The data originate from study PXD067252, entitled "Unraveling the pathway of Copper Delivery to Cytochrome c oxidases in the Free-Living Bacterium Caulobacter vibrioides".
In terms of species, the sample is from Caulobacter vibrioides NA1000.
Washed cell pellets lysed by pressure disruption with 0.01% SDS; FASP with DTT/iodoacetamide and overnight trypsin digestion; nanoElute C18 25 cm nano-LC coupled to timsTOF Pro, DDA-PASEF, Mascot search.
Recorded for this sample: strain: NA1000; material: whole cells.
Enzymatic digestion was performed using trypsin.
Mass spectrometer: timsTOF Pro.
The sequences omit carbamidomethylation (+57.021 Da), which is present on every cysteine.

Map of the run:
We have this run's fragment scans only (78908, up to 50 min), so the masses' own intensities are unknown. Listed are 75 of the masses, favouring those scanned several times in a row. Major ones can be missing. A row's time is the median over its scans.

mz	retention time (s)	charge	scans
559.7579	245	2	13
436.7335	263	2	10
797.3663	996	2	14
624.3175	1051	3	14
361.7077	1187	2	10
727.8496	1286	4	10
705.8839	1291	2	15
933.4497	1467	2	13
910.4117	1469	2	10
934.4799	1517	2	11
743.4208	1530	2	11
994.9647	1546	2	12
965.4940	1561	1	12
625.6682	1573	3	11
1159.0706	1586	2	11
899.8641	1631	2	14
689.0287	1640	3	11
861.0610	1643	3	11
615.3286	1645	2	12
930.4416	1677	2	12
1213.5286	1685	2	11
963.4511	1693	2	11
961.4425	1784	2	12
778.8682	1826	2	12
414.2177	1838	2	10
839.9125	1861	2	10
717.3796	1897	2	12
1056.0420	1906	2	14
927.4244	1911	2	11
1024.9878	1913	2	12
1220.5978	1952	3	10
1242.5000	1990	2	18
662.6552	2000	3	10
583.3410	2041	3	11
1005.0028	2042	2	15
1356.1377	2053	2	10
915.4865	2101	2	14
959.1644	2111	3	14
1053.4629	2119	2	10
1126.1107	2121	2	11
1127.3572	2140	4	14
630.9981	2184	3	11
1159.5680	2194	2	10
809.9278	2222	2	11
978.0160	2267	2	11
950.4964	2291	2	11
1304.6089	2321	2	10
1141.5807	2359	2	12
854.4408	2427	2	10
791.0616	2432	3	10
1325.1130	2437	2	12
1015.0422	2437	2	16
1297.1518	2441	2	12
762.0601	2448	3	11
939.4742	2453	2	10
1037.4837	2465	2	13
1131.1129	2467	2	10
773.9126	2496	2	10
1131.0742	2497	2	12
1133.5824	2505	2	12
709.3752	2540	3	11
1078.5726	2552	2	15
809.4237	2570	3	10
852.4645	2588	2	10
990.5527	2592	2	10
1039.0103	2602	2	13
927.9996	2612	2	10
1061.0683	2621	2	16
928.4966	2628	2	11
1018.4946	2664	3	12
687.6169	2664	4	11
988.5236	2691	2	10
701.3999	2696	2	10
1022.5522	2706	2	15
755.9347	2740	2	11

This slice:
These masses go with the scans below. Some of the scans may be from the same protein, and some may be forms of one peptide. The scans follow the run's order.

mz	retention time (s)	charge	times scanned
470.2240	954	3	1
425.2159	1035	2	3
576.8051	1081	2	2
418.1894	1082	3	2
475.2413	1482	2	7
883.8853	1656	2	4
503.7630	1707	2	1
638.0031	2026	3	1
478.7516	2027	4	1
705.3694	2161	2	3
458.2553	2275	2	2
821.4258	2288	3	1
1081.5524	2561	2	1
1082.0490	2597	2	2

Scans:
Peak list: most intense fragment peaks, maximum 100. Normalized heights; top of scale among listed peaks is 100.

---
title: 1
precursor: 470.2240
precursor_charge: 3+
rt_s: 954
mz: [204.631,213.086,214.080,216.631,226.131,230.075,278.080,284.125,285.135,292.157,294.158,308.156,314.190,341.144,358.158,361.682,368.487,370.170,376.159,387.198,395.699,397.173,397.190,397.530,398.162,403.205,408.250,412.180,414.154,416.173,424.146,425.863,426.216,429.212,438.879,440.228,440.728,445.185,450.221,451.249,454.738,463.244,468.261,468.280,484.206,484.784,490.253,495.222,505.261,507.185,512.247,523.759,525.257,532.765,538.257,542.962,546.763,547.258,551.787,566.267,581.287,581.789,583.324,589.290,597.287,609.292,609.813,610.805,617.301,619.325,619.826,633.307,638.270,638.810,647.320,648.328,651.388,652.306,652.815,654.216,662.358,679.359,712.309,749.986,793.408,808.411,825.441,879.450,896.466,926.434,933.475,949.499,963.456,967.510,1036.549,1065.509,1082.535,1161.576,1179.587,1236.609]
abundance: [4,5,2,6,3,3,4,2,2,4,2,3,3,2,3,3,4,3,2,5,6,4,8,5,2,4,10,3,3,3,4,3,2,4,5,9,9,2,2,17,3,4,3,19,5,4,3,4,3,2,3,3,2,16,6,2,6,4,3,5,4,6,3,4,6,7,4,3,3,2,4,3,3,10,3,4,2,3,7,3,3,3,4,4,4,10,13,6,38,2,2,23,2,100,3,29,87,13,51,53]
Annotation: 213.086 is int(PD), 226.131 is y3-NH3++, 230.075 is b3, 284.125 is int(PDA), 292.157 is y4++, 314.190 is y2-NH3, 341.144 is int(GPDA), 424.146 is b5-H2O, 440.228 is y7-NH3++, 440.728 is y7-NH3++ isotope, 451.249 is y3-NH3, 468.280 is y3, 484.206 is int(PDAAE), 495.222 is int(EIDH), 532.765 is y9-H2O++, 581.287 is y10-H2O++, 581.789 is y10-NH3++, 597.287 is int(PDAAEI), 638.810 is y12-NH3++, 647.320 is y12++, 679.359 is y5-NH3, 808.411 is y6-NH3, 825.441 is y6, 879.450 is y7-NH3, 896.466 is y7, 949.499 is y8-H2O, 967.510 is y8, 1065.509 is y9-NH3, 1082.535 is y9, 1161.576 is y10-H2O, 1179.587 is y10, 1236.609 is y11
Peptide: DGGPDAAEIDHRR (very strong, 99%)
Protein: N-formylglutamate deformylase (CCNA_01009, A0A0H3C694)

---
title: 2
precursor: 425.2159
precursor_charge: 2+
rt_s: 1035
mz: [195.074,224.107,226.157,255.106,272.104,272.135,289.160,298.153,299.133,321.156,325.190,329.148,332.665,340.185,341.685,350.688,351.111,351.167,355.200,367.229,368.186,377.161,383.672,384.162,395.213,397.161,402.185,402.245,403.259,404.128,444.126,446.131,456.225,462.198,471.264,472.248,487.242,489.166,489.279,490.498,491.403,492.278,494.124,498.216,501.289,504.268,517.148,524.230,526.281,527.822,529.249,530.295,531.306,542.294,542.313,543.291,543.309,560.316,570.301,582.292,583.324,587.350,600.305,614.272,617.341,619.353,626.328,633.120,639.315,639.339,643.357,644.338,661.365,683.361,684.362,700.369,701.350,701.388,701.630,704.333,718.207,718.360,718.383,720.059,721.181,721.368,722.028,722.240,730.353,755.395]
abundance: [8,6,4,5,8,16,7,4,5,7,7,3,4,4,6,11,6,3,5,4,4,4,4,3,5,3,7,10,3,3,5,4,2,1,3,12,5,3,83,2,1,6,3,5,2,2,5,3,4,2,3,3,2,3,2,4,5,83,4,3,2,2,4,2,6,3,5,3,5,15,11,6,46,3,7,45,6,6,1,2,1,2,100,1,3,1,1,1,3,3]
Annotation: 272.104 is b3-H2O, 272.135 is y2-NH3, 289.160 is y2, 350.688 is y7-H2O++, 402.245 is y3, 471.264 is y4-H2O, 472.248 is y4-NH3, 489.279 is y4, 543.291 is y5-NH3, 560.316 is y5, 643.357 is y6-H2O, 644.338 is y6-NH3, 661.365 is y6, 700.369 is y7-H2O, 701.350 is y7-NH3, 718.383 is y7
Peptide: MGTASLNR (very strong, 99%)
Protein: Glycosyltransferase (CCNA_01065, A0A0H3C5G2)

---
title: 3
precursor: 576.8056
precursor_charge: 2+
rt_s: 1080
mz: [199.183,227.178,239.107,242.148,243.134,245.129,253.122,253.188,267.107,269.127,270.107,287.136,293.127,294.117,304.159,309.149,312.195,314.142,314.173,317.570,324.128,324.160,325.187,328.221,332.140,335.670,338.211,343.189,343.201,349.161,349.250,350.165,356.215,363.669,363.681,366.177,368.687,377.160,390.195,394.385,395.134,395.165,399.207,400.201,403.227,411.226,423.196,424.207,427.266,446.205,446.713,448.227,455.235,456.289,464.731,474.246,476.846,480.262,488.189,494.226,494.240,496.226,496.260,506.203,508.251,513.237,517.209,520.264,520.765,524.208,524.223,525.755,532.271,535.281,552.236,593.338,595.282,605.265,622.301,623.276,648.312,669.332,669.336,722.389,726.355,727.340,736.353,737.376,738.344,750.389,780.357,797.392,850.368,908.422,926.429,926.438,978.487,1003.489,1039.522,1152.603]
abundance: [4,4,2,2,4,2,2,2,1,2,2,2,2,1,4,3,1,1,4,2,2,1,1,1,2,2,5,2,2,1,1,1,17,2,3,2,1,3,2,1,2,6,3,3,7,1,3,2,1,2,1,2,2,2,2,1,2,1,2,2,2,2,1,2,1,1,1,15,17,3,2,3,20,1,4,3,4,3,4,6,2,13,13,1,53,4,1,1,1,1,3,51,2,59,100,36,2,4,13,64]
Annotation: 199.183 is a2, 227.178 is b2, 243.134 is int(IE), 267.107 is int(HE), 287.136 is y2-NH3, 304.159 is y2, 314.173 is int(IEA), 324.128 is int(GHE), 328.221 is a3, 338.211 is b3-H2O, 356.215 is b3, 363.681 is y6++, 366.177 is int(HEV), 390.195 is y7-H2O++, 395.165 is int(EAGH), 403.227 is y3, 423.196 is int(GHEV), 520.264 is y9++, 520.765 is y9++ isotope, 532.271 is y4, 669.332 is y5, 722.389 is a7, 726.355 is y6, 750.389 is b7, 780.357 is y7-NH3, 797.392 is y7, 908.422 is y8-H2O, 926.429 is y8, 978.487 is b9, 1039.522 is y9, 1152.603 is precursor
Peptide: LIEAGHEVER (very strong, 99%)
Protein: Glycosyltransferase (CCNA_01065, A0A0H3C5G2)

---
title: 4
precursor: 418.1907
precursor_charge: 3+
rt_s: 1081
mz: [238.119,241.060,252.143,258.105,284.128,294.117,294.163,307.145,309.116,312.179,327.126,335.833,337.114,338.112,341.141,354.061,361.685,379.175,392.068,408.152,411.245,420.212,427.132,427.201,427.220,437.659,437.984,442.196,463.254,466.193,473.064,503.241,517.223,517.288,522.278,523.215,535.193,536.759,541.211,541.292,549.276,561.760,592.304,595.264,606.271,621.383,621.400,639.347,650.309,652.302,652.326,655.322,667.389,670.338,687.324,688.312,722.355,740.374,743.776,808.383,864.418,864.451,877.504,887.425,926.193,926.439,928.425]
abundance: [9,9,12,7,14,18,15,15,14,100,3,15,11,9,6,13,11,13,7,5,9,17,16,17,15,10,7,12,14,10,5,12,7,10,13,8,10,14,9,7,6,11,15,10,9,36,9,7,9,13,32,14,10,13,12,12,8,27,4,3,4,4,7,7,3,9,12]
Against scan 1, this peptide measures about 156.10 Da lighter. Shifted by that mass: scan 1's y3 to 312.179 (y2 here), y7 to 740.374 (y6 here), y9 to 926.439 (y8 here).
Annotation: 309.116 is b4-H2O, 312.179 is y2, 327.126 is b4, 361.685 is y6-H2O++, 427.201 is y3, 503.241 is y9-H2O++, 522.278 is y4-H2O, 652.302 is y5-NH3, 722.355 is y6-H2O, 740.374 is y6, 926.439 is y8
Peptide: DGGPDAAEIDHR (strong, 90%)
Protein: N-formylglutamate deformylase (CCNA_01009, A0A0H3C694)

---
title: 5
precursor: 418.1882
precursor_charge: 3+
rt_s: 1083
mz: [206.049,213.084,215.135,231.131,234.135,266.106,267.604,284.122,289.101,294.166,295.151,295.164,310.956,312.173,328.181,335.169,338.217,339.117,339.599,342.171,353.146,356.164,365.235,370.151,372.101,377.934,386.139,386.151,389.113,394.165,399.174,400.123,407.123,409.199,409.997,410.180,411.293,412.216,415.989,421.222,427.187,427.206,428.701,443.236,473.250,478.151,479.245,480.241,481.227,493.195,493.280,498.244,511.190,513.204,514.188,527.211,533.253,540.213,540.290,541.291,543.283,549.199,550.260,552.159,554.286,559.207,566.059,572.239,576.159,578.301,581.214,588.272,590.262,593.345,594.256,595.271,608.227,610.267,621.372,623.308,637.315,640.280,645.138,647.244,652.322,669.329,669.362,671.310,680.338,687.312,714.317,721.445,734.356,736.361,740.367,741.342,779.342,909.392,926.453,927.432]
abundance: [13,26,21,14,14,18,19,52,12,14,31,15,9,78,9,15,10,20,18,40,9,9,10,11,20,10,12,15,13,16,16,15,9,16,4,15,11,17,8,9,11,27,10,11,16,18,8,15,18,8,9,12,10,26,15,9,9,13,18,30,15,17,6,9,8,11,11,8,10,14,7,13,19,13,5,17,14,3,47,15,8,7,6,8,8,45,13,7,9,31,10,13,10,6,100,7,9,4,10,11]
Same precursor as scan 4 and at about the same time. The peaks in common include that scan's y2, y3 and y6.
Annotation: 284.122 is int(PDA), 294.166 is y2-H2O, 295.151 is y2-NH3, 312.173 is y2, 335.169 is y5++, 409.199 is y3-H2O, 410.180 is y3-NH3, 427.206 is y3, 513.204 is b6, 540.290 is y4, 669.329 is y5, 740.367 is y6, 909.392 is y8-NH3
Peptide: DGGPDAAEIDHR (strong, 90%)
Protein: N-formylglutamate deformylase (CCNA_01009, A0A0H3C694)

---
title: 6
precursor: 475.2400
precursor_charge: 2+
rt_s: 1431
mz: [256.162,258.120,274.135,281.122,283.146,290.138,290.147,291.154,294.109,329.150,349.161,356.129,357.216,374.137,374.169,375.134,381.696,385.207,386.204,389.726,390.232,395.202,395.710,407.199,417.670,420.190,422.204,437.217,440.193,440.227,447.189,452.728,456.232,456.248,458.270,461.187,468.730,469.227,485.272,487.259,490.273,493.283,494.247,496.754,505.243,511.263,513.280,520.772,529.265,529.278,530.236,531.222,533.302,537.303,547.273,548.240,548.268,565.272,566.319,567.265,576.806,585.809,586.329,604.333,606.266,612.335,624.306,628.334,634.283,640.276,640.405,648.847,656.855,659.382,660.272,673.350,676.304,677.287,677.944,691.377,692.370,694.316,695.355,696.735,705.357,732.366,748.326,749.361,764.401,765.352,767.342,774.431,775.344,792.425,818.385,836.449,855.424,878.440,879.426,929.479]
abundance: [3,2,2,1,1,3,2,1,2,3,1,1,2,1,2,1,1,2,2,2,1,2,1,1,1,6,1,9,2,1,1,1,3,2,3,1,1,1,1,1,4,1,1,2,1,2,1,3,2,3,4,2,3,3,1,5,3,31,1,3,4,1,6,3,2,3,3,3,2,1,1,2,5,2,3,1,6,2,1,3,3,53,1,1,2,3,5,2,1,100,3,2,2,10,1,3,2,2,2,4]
Annotation: 256.162 is b3, 274.135 is y4-H2O++, 290.147 is y2, 357.216 is a4, 374.169 is y6-H2O++, 385.207 is b4, 420.190 is y3-NH3, 437.217 is y3, 547.273 is y4-H2O, 548.240 is y4-NH3, 565.272 is y4, 676.304 is y5-H2O, 677.287 is y5-NH3, 694.316 is y5, 748.326 is y6-NH3, 765.352 is y6, 878.440 is y7
Peptide: ALAEQFDR (very strong, 99%)
Protein: Glycosyltransferase (CCNA_01065, A0A0H3C5G2)
Likely interfering peptide: LAAIGAHTSAGTLSR, charge 3, m/z 475.93; its peaks: 533.302 is y5, 691.377 is y7, 792.425 is y8, 929.479 is y9

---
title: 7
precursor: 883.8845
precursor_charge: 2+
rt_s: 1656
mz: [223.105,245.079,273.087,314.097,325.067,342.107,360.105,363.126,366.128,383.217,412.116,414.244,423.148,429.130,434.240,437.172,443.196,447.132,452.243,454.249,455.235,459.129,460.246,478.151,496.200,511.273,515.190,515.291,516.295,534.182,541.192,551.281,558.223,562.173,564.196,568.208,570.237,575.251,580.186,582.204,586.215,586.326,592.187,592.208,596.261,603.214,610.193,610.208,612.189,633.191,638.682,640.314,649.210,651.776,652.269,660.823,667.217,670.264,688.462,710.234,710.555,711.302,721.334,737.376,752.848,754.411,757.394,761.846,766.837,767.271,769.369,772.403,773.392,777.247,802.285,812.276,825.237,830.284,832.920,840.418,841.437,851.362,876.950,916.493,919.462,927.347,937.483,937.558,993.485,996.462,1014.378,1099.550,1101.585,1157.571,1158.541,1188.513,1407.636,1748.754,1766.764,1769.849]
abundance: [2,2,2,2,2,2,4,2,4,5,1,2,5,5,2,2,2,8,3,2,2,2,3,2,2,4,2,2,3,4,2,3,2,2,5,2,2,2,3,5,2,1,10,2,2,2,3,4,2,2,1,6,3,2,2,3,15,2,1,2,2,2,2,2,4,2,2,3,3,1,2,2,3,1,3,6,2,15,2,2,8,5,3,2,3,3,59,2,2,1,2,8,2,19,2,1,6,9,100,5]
Annotation: 245.079 is b2, 360.105 is b3, 366.128 is int(DSY), 383.217 is y3, 423.148 is int(DSYG), 429.130 is b4-H2O, 447.132 is b4, 454.249 is y4, 460.246 is y9-H2O++, 511.273 is y5, 582.204 is a5, 592.187 is b5-H2O, 610.193 is b5, 640.314 is y6, 649.210 is b6-H2O, 660.823 is y12++, 667.217 is b6, 752.848 is y14-H2O++, 761.846 is y14++, 802.285 is a7, 812.276 is b7-H2O, 830.284 is b7, 840.418 is y8, 919.462 is y9-H2O, 927.347 is b8, 937.483 is y9, 1014.378 is b9, 1157.571 is y11, 1766.764 is precursor
Peptide: DEDSYGYPSLEGAHAR (very strong, 99%)
Protein: Glycosyltransferase (CCNA_01065, A0A0H3C5G2)

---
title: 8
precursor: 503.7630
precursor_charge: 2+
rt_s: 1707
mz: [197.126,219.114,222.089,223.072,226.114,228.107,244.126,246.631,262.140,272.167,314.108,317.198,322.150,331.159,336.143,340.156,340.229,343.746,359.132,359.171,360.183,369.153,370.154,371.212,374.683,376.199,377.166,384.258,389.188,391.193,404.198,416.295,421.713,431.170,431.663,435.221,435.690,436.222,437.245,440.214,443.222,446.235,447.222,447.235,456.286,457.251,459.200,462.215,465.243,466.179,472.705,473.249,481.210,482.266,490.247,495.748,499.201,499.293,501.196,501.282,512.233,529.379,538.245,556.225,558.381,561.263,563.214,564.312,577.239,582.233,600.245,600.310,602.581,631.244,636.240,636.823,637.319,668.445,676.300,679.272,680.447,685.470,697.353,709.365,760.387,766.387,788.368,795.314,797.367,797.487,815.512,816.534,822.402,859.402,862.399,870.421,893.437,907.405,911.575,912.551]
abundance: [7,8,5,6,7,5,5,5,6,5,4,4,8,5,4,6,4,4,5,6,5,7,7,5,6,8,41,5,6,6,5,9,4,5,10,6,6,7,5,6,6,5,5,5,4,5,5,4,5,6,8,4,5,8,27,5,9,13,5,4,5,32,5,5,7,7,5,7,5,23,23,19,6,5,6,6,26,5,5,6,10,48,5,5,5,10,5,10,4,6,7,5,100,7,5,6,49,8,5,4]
Annotation: 244.126 is y2-H2O, 262.140 is y2, 374.683 is y7-NH3++, 377.166 is y3, 447.222 is y9++, 490.247 is y4, 637.319 is y5, 822.402 is y8, 893.437 is y9
Peptide: LAGGAFIDDK (very strong, 99%)
Protein: YjgP/YjgQ family membrane permease (CCNA_01214, A0A0H3C6S8)
Likely interfering peptide: HTEMTPEGVLLRK, charge 3, m/z 504.27; its peaks: 416.295 is y3, 499.201 is b4, 529.379 is y4, 600.245 is b5, 685.470 is y6

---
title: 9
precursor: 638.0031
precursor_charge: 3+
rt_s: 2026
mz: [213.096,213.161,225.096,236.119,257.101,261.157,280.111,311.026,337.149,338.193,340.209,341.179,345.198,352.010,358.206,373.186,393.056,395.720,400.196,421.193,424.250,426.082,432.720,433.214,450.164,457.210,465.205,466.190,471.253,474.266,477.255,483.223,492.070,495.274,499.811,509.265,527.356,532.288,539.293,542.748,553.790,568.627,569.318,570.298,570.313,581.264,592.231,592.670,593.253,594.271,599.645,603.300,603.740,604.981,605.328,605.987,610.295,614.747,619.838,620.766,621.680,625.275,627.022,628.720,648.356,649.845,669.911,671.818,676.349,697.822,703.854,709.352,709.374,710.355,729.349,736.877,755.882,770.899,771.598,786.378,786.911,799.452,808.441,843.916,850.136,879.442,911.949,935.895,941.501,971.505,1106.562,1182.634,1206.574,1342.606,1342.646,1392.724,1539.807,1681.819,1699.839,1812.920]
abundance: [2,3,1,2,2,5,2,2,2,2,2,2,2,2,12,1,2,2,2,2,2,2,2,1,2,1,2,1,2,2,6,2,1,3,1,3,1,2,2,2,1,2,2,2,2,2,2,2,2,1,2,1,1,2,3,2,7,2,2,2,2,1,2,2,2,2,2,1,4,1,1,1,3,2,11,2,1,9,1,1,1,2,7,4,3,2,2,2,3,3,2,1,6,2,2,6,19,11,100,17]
Annotation: 213.161 is b2, 261.157 is y2, 341.179 is y3-NH3, 345.198 is a3, 358.206 is y3, 373.186 is b3, 395.720 is y7-H2O++, 421.193 is int(ICF), 471.253 is b8++, 477.255 is y8-H2O++, 495.274 is y4, 570.298 is y10++, 604.981 is y15+++, 610.295 is y5, 676.349 is b5, 709.352 is y6, 709.374 is b12++, 808.441 is y7, 941.501 is b8, 971.505 is y8, 1392.724 is y12, 1539.807 is y13, 1681.819 is y14-H2O, 1699.839 is y14, 1812.920 is y15
Peptide: VICFRPPAYVVDHPNK (very strong, 99%)
Protein: Glycosyltransferase (CCNA_01065, A0A0H3C5G2)

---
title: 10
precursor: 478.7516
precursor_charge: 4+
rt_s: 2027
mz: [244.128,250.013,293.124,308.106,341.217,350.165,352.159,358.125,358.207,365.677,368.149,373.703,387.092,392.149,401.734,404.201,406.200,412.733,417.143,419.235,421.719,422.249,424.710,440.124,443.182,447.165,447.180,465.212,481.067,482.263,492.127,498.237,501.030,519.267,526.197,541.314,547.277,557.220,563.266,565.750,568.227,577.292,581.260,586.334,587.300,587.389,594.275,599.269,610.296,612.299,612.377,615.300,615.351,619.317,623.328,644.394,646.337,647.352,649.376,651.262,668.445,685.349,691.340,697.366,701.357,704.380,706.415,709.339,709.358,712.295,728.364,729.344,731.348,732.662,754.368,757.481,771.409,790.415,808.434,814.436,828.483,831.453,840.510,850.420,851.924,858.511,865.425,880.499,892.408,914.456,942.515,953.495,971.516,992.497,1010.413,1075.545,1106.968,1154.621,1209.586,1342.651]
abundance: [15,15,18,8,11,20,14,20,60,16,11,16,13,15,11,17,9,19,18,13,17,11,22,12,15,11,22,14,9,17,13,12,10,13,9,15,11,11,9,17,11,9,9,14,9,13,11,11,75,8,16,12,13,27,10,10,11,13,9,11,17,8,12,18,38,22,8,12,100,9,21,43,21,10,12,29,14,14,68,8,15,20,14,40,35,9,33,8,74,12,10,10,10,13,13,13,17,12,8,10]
Same neutral mass as scan 9, at another charge and at about the same time. The peaks in common include scan 9's y3, y5, y6 and y7.
Annotation: 244.128 is y2-NH3, 352.159 is int(VDH), 358.207 is y3, 422.249 is int(RPPA), 577.292 is int(ICFR), 610.296 is y5, 691.340 is y6-H2O, 709.358 is y6, 790.415 is y7-H2O, 808.434 is y7, 850.420 is y14++, 953.495 is y8-H2O
Peptide: VICFRPPAYVVDHPNK (strong, 90%)
Protein: Glycosyltransferase (CCNA_01065, A0A0H3C5G2)

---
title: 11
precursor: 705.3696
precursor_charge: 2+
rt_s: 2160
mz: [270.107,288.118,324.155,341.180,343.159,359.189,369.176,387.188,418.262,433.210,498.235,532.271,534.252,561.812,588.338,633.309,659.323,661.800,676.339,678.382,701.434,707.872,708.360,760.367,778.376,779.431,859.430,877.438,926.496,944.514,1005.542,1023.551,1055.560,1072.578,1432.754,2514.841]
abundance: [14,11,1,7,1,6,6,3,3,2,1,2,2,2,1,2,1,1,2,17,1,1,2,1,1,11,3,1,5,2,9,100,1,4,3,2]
Annotation: 270.107 is b3-H2O, 288.118 is b3, 359.189 is a4, 369.176 is b4-H2O, 387.188 is b4, 418.262 is y4, 433.210 is int(TPYA), 561.812 is y10++, 678.382 is y6, 779.431 is y7, 926.496 is y8, 1005.542 is y9-H2O, 1023.551 is y9
Peptide: ADTVPFTPYATVK (very strong, 99%)
Protein: Cytochrome b (CCNA_00506, A0A0H3C607)

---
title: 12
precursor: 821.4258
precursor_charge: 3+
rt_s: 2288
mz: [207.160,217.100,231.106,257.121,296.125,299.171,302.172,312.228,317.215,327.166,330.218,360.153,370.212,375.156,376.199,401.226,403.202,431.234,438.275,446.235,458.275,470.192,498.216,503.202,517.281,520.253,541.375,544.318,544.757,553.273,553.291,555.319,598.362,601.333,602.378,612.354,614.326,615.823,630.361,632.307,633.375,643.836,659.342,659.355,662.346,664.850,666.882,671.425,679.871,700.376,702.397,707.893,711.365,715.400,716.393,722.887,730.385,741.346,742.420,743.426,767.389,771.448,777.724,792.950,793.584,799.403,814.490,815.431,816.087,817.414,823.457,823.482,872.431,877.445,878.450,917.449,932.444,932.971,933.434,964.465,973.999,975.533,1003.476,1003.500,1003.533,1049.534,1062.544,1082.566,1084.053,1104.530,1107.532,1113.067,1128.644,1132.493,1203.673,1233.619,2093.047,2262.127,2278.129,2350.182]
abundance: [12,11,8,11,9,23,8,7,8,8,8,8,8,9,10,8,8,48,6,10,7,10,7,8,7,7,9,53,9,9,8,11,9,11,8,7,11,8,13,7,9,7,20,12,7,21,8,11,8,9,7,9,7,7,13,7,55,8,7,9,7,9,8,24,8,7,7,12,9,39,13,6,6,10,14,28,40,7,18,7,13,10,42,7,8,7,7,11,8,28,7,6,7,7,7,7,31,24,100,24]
Annotation: 299.171 is b4, 370.212 is b5, 431.234 is y4, 517.281 is b6, 544.318 is y5, 612.354 is b7-H2O, 614.326 is b13-H2O++, 630.361 is b7, 659.342 is y6, 679.871 is b14++, 730.385 is y7, 799.403 is y8-H2O, 815.431 is precursor-H2O+++, 817.414 is y8, 932.444 is y9, 1003.476 is y10, 1082.566 is y21++, 1104.530 is y11, 2093.047 is y20, 2278.129 is y23
Peptide: LAGGAFIDDKGSLLTADSADIAGQR (very strong, 99%)
Protein: YjgP/YjgQ family membrane permease (CCNA_01214, A0A0H3C6S8)

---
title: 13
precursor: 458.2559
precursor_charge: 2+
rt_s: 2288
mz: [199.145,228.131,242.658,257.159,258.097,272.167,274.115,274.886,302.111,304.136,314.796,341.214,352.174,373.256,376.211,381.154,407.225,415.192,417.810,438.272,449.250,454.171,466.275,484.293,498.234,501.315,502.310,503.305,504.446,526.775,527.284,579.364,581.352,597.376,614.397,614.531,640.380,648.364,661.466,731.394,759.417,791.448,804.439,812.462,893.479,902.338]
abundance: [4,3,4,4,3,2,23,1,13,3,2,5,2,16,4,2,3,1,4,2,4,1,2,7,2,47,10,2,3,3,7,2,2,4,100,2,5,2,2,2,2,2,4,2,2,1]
Annotation: 199.145 is int(VV), 257.159 is y2-NH3, 274.115 is a2, 302.111 is b2, 373.256 is y3, 415.192 is b3, 449.250 is precursor-H2O++, 484.293 is y4-NH3, 501.315 is y4, 597.376 is y5-NH3, 614.397 is y5
Peptide: DWLQVVR (strong, 95%)
Protein: N-formylglutamate deformylase (CCNA_01009, A0A0H3C694)

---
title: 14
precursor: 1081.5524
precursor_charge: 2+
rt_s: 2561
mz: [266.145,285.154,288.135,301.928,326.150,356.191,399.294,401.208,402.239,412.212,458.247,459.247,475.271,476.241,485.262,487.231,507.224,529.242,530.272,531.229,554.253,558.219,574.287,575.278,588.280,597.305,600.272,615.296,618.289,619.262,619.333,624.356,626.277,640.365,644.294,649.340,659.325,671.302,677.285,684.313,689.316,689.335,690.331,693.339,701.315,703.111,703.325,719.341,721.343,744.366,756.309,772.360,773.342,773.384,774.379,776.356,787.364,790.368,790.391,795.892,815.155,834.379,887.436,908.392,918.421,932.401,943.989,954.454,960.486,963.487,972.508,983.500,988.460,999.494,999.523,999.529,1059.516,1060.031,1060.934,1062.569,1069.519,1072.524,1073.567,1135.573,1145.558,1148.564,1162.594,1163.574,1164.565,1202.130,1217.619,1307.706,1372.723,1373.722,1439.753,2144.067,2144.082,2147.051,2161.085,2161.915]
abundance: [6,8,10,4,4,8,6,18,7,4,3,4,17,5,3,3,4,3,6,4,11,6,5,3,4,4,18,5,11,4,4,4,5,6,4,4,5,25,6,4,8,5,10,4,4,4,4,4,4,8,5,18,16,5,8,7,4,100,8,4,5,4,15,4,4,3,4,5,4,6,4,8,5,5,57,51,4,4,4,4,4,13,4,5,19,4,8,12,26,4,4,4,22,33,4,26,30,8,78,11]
Annotation: 285.154 is int(NGL), 401.208 is y3, 600.272 is b6-H2O, 618.289 is b6, 671.302 is b7-H2O, 689.316 is b7, 772.360 is b8-H2O, 773.342 is b8-NH3, 790.368 is b8, 887.436 is b9, 963.487 is y17-H2O++, 972.508 is y17++, 983.500 is b10-NH3, 999.523 is y8, 1072.524 is precursor-H2O++, 1135.573 is a11, 1145.558 is b11-H2O, 1162.594 is y9, 1163.574 is b11, 1372.723 is y11, 1373.722 is y11 isotope
Peptide: AFNGLDATPLYPPIYQPER (strong, 90%)
Protein: Glycosyltransferase (CCNA_01065, A0A0H3C5G2)

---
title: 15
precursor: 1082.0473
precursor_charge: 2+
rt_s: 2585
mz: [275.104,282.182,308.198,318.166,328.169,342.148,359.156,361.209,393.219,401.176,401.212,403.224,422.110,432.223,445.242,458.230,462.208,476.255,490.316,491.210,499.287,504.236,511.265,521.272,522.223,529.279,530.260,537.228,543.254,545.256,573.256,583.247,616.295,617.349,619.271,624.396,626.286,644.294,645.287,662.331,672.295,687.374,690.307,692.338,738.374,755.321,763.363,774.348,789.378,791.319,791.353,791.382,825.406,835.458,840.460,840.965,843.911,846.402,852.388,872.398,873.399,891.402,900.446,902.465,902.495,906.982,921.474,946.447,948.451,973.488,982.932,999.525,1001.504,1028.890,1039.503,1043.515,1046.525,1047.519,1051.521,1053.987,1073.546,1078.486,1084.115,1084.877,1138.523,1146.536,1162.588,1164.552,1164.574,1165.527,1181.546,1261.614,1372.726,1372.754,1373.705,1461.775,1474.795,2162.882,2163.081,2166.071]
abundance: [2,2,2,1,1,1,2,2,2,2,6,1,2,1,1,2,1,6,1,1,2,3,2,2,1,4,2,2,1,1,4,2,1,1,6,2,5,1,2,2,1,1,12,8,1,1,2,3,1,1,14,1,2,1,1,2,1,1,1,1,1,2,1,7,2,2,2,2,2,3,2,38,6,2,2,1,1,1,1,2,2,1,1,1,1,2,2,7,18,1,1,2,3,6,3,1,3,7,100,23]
Relative to scan 14, the neutral mass is about 0.99 Da heavier. The peaks in common include scan 14's y3, y8, y9 and y11. Shifted by that mass: scan 14's b6 to 619.271, b7 to 690.307, b8 to 791.353, b11 to 1164.552.
Annotation: 308.198 is int(PPI), 401.212 is y3, 504.236 is b5, 511.265 is y4-H2O, 529.279 is y4, 619.271 is b6, 672.295 is b7-H2O, 690.307 is b7, 692.338 is y5, 763.363 is a8, 791.353 is b8, 902.465 is y7, 999.525 is y8, 1001.504 is b10, 1046.525 is y18++, 1073.546 is precursor-NH3++, 1146.536 is b11-H2O, 1162.588 is y9, 1164.552 is b11, 1261.614 is b12, 1372.726 is y11, 2163.081 is precursor
Peptide: AFN[Deamidated]GLDATPLYPPIYQPER (strong, 95%)
Protein: Glycosyltransferase (CCNA_01065, A0A0H3C5G2)

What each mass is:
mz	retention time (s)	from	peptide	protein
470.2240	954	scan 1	DGGPDAAEIDHRR	N-formylglutamate deformylase (A0A0H3C694)
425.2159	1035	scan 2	MGTASLNR	Glycosyltransferase (A0A0H3C5G2)
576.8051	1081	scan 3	LIEAGHEVER	Glycosyltransferase (A0A0H3C5G2)
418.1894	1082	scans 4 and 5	DGGPDAAEIDHR	N-formylglutamate deformylase (A0A0H3C694)
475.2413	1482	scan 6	ALAEQFDR	Glycosyltransferase (A0A0H3C5G2)
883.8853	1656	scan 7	DEDSYGYPSLEGAHAR	Glycosyltransferase (A0A0H3C5G2)
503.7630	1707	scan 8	LAGGAFIDDK	YjgP/YjgQ family membrane permease (A0A0H3C6S8)
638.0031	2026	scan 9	VICFRPPAYVVDHPNK	Glycosyltransferase (A0A0H3C5G2)
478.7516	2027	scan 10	VICFRPPAYVVDHPNK	Glycosyltransferase (A0A0H3C5G2)
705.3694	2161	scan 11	ADTVPFTPYATVK	Cytochrome b (A0A0H3C607)
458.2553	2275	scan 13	DWLQVVR	N-formylglutamate deformylase (A0A0H3C694)
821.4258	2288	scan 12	LAGGAFIDDKGSLLTADSADIAGQR	YjgP/YjgQ family membrane permease (A0A0H3C6S8)
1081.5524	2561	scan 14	AFNGLDATPLYPPIYQPER	Glycosyltransferase (A0A0H3C5G2)
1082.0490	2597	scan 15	AFN[Deamidated]GLDATPLYPPIYQPER	Glycosyltransferase (A0A0H3C5G2)

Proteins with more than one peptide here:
- Scans 1, 4, 5 and 13: 3 peptides of N-formylglutamate deformylase (CCNA_01009, A0A0H3C694). These scans cover residues 3-9 and 105-117 of its 271 residues.
- Scans 2, 3, 6, 7, 9, 10, 14 and 15: 6 peptides of Glycosyltransferase (CCNA_01065, A0A0H3C5G2). These scans cover residues 28-37, 68-83, 145-163, 257-272, 303-310 and 321-328 of its 345 residues.
- Scans 8 and 12: 2 peptides of YjgP/YjgQ family membrane permease (CCNA_01214, A0A0H3C6S8). These scans cover residues 155-179 of its 406 residues.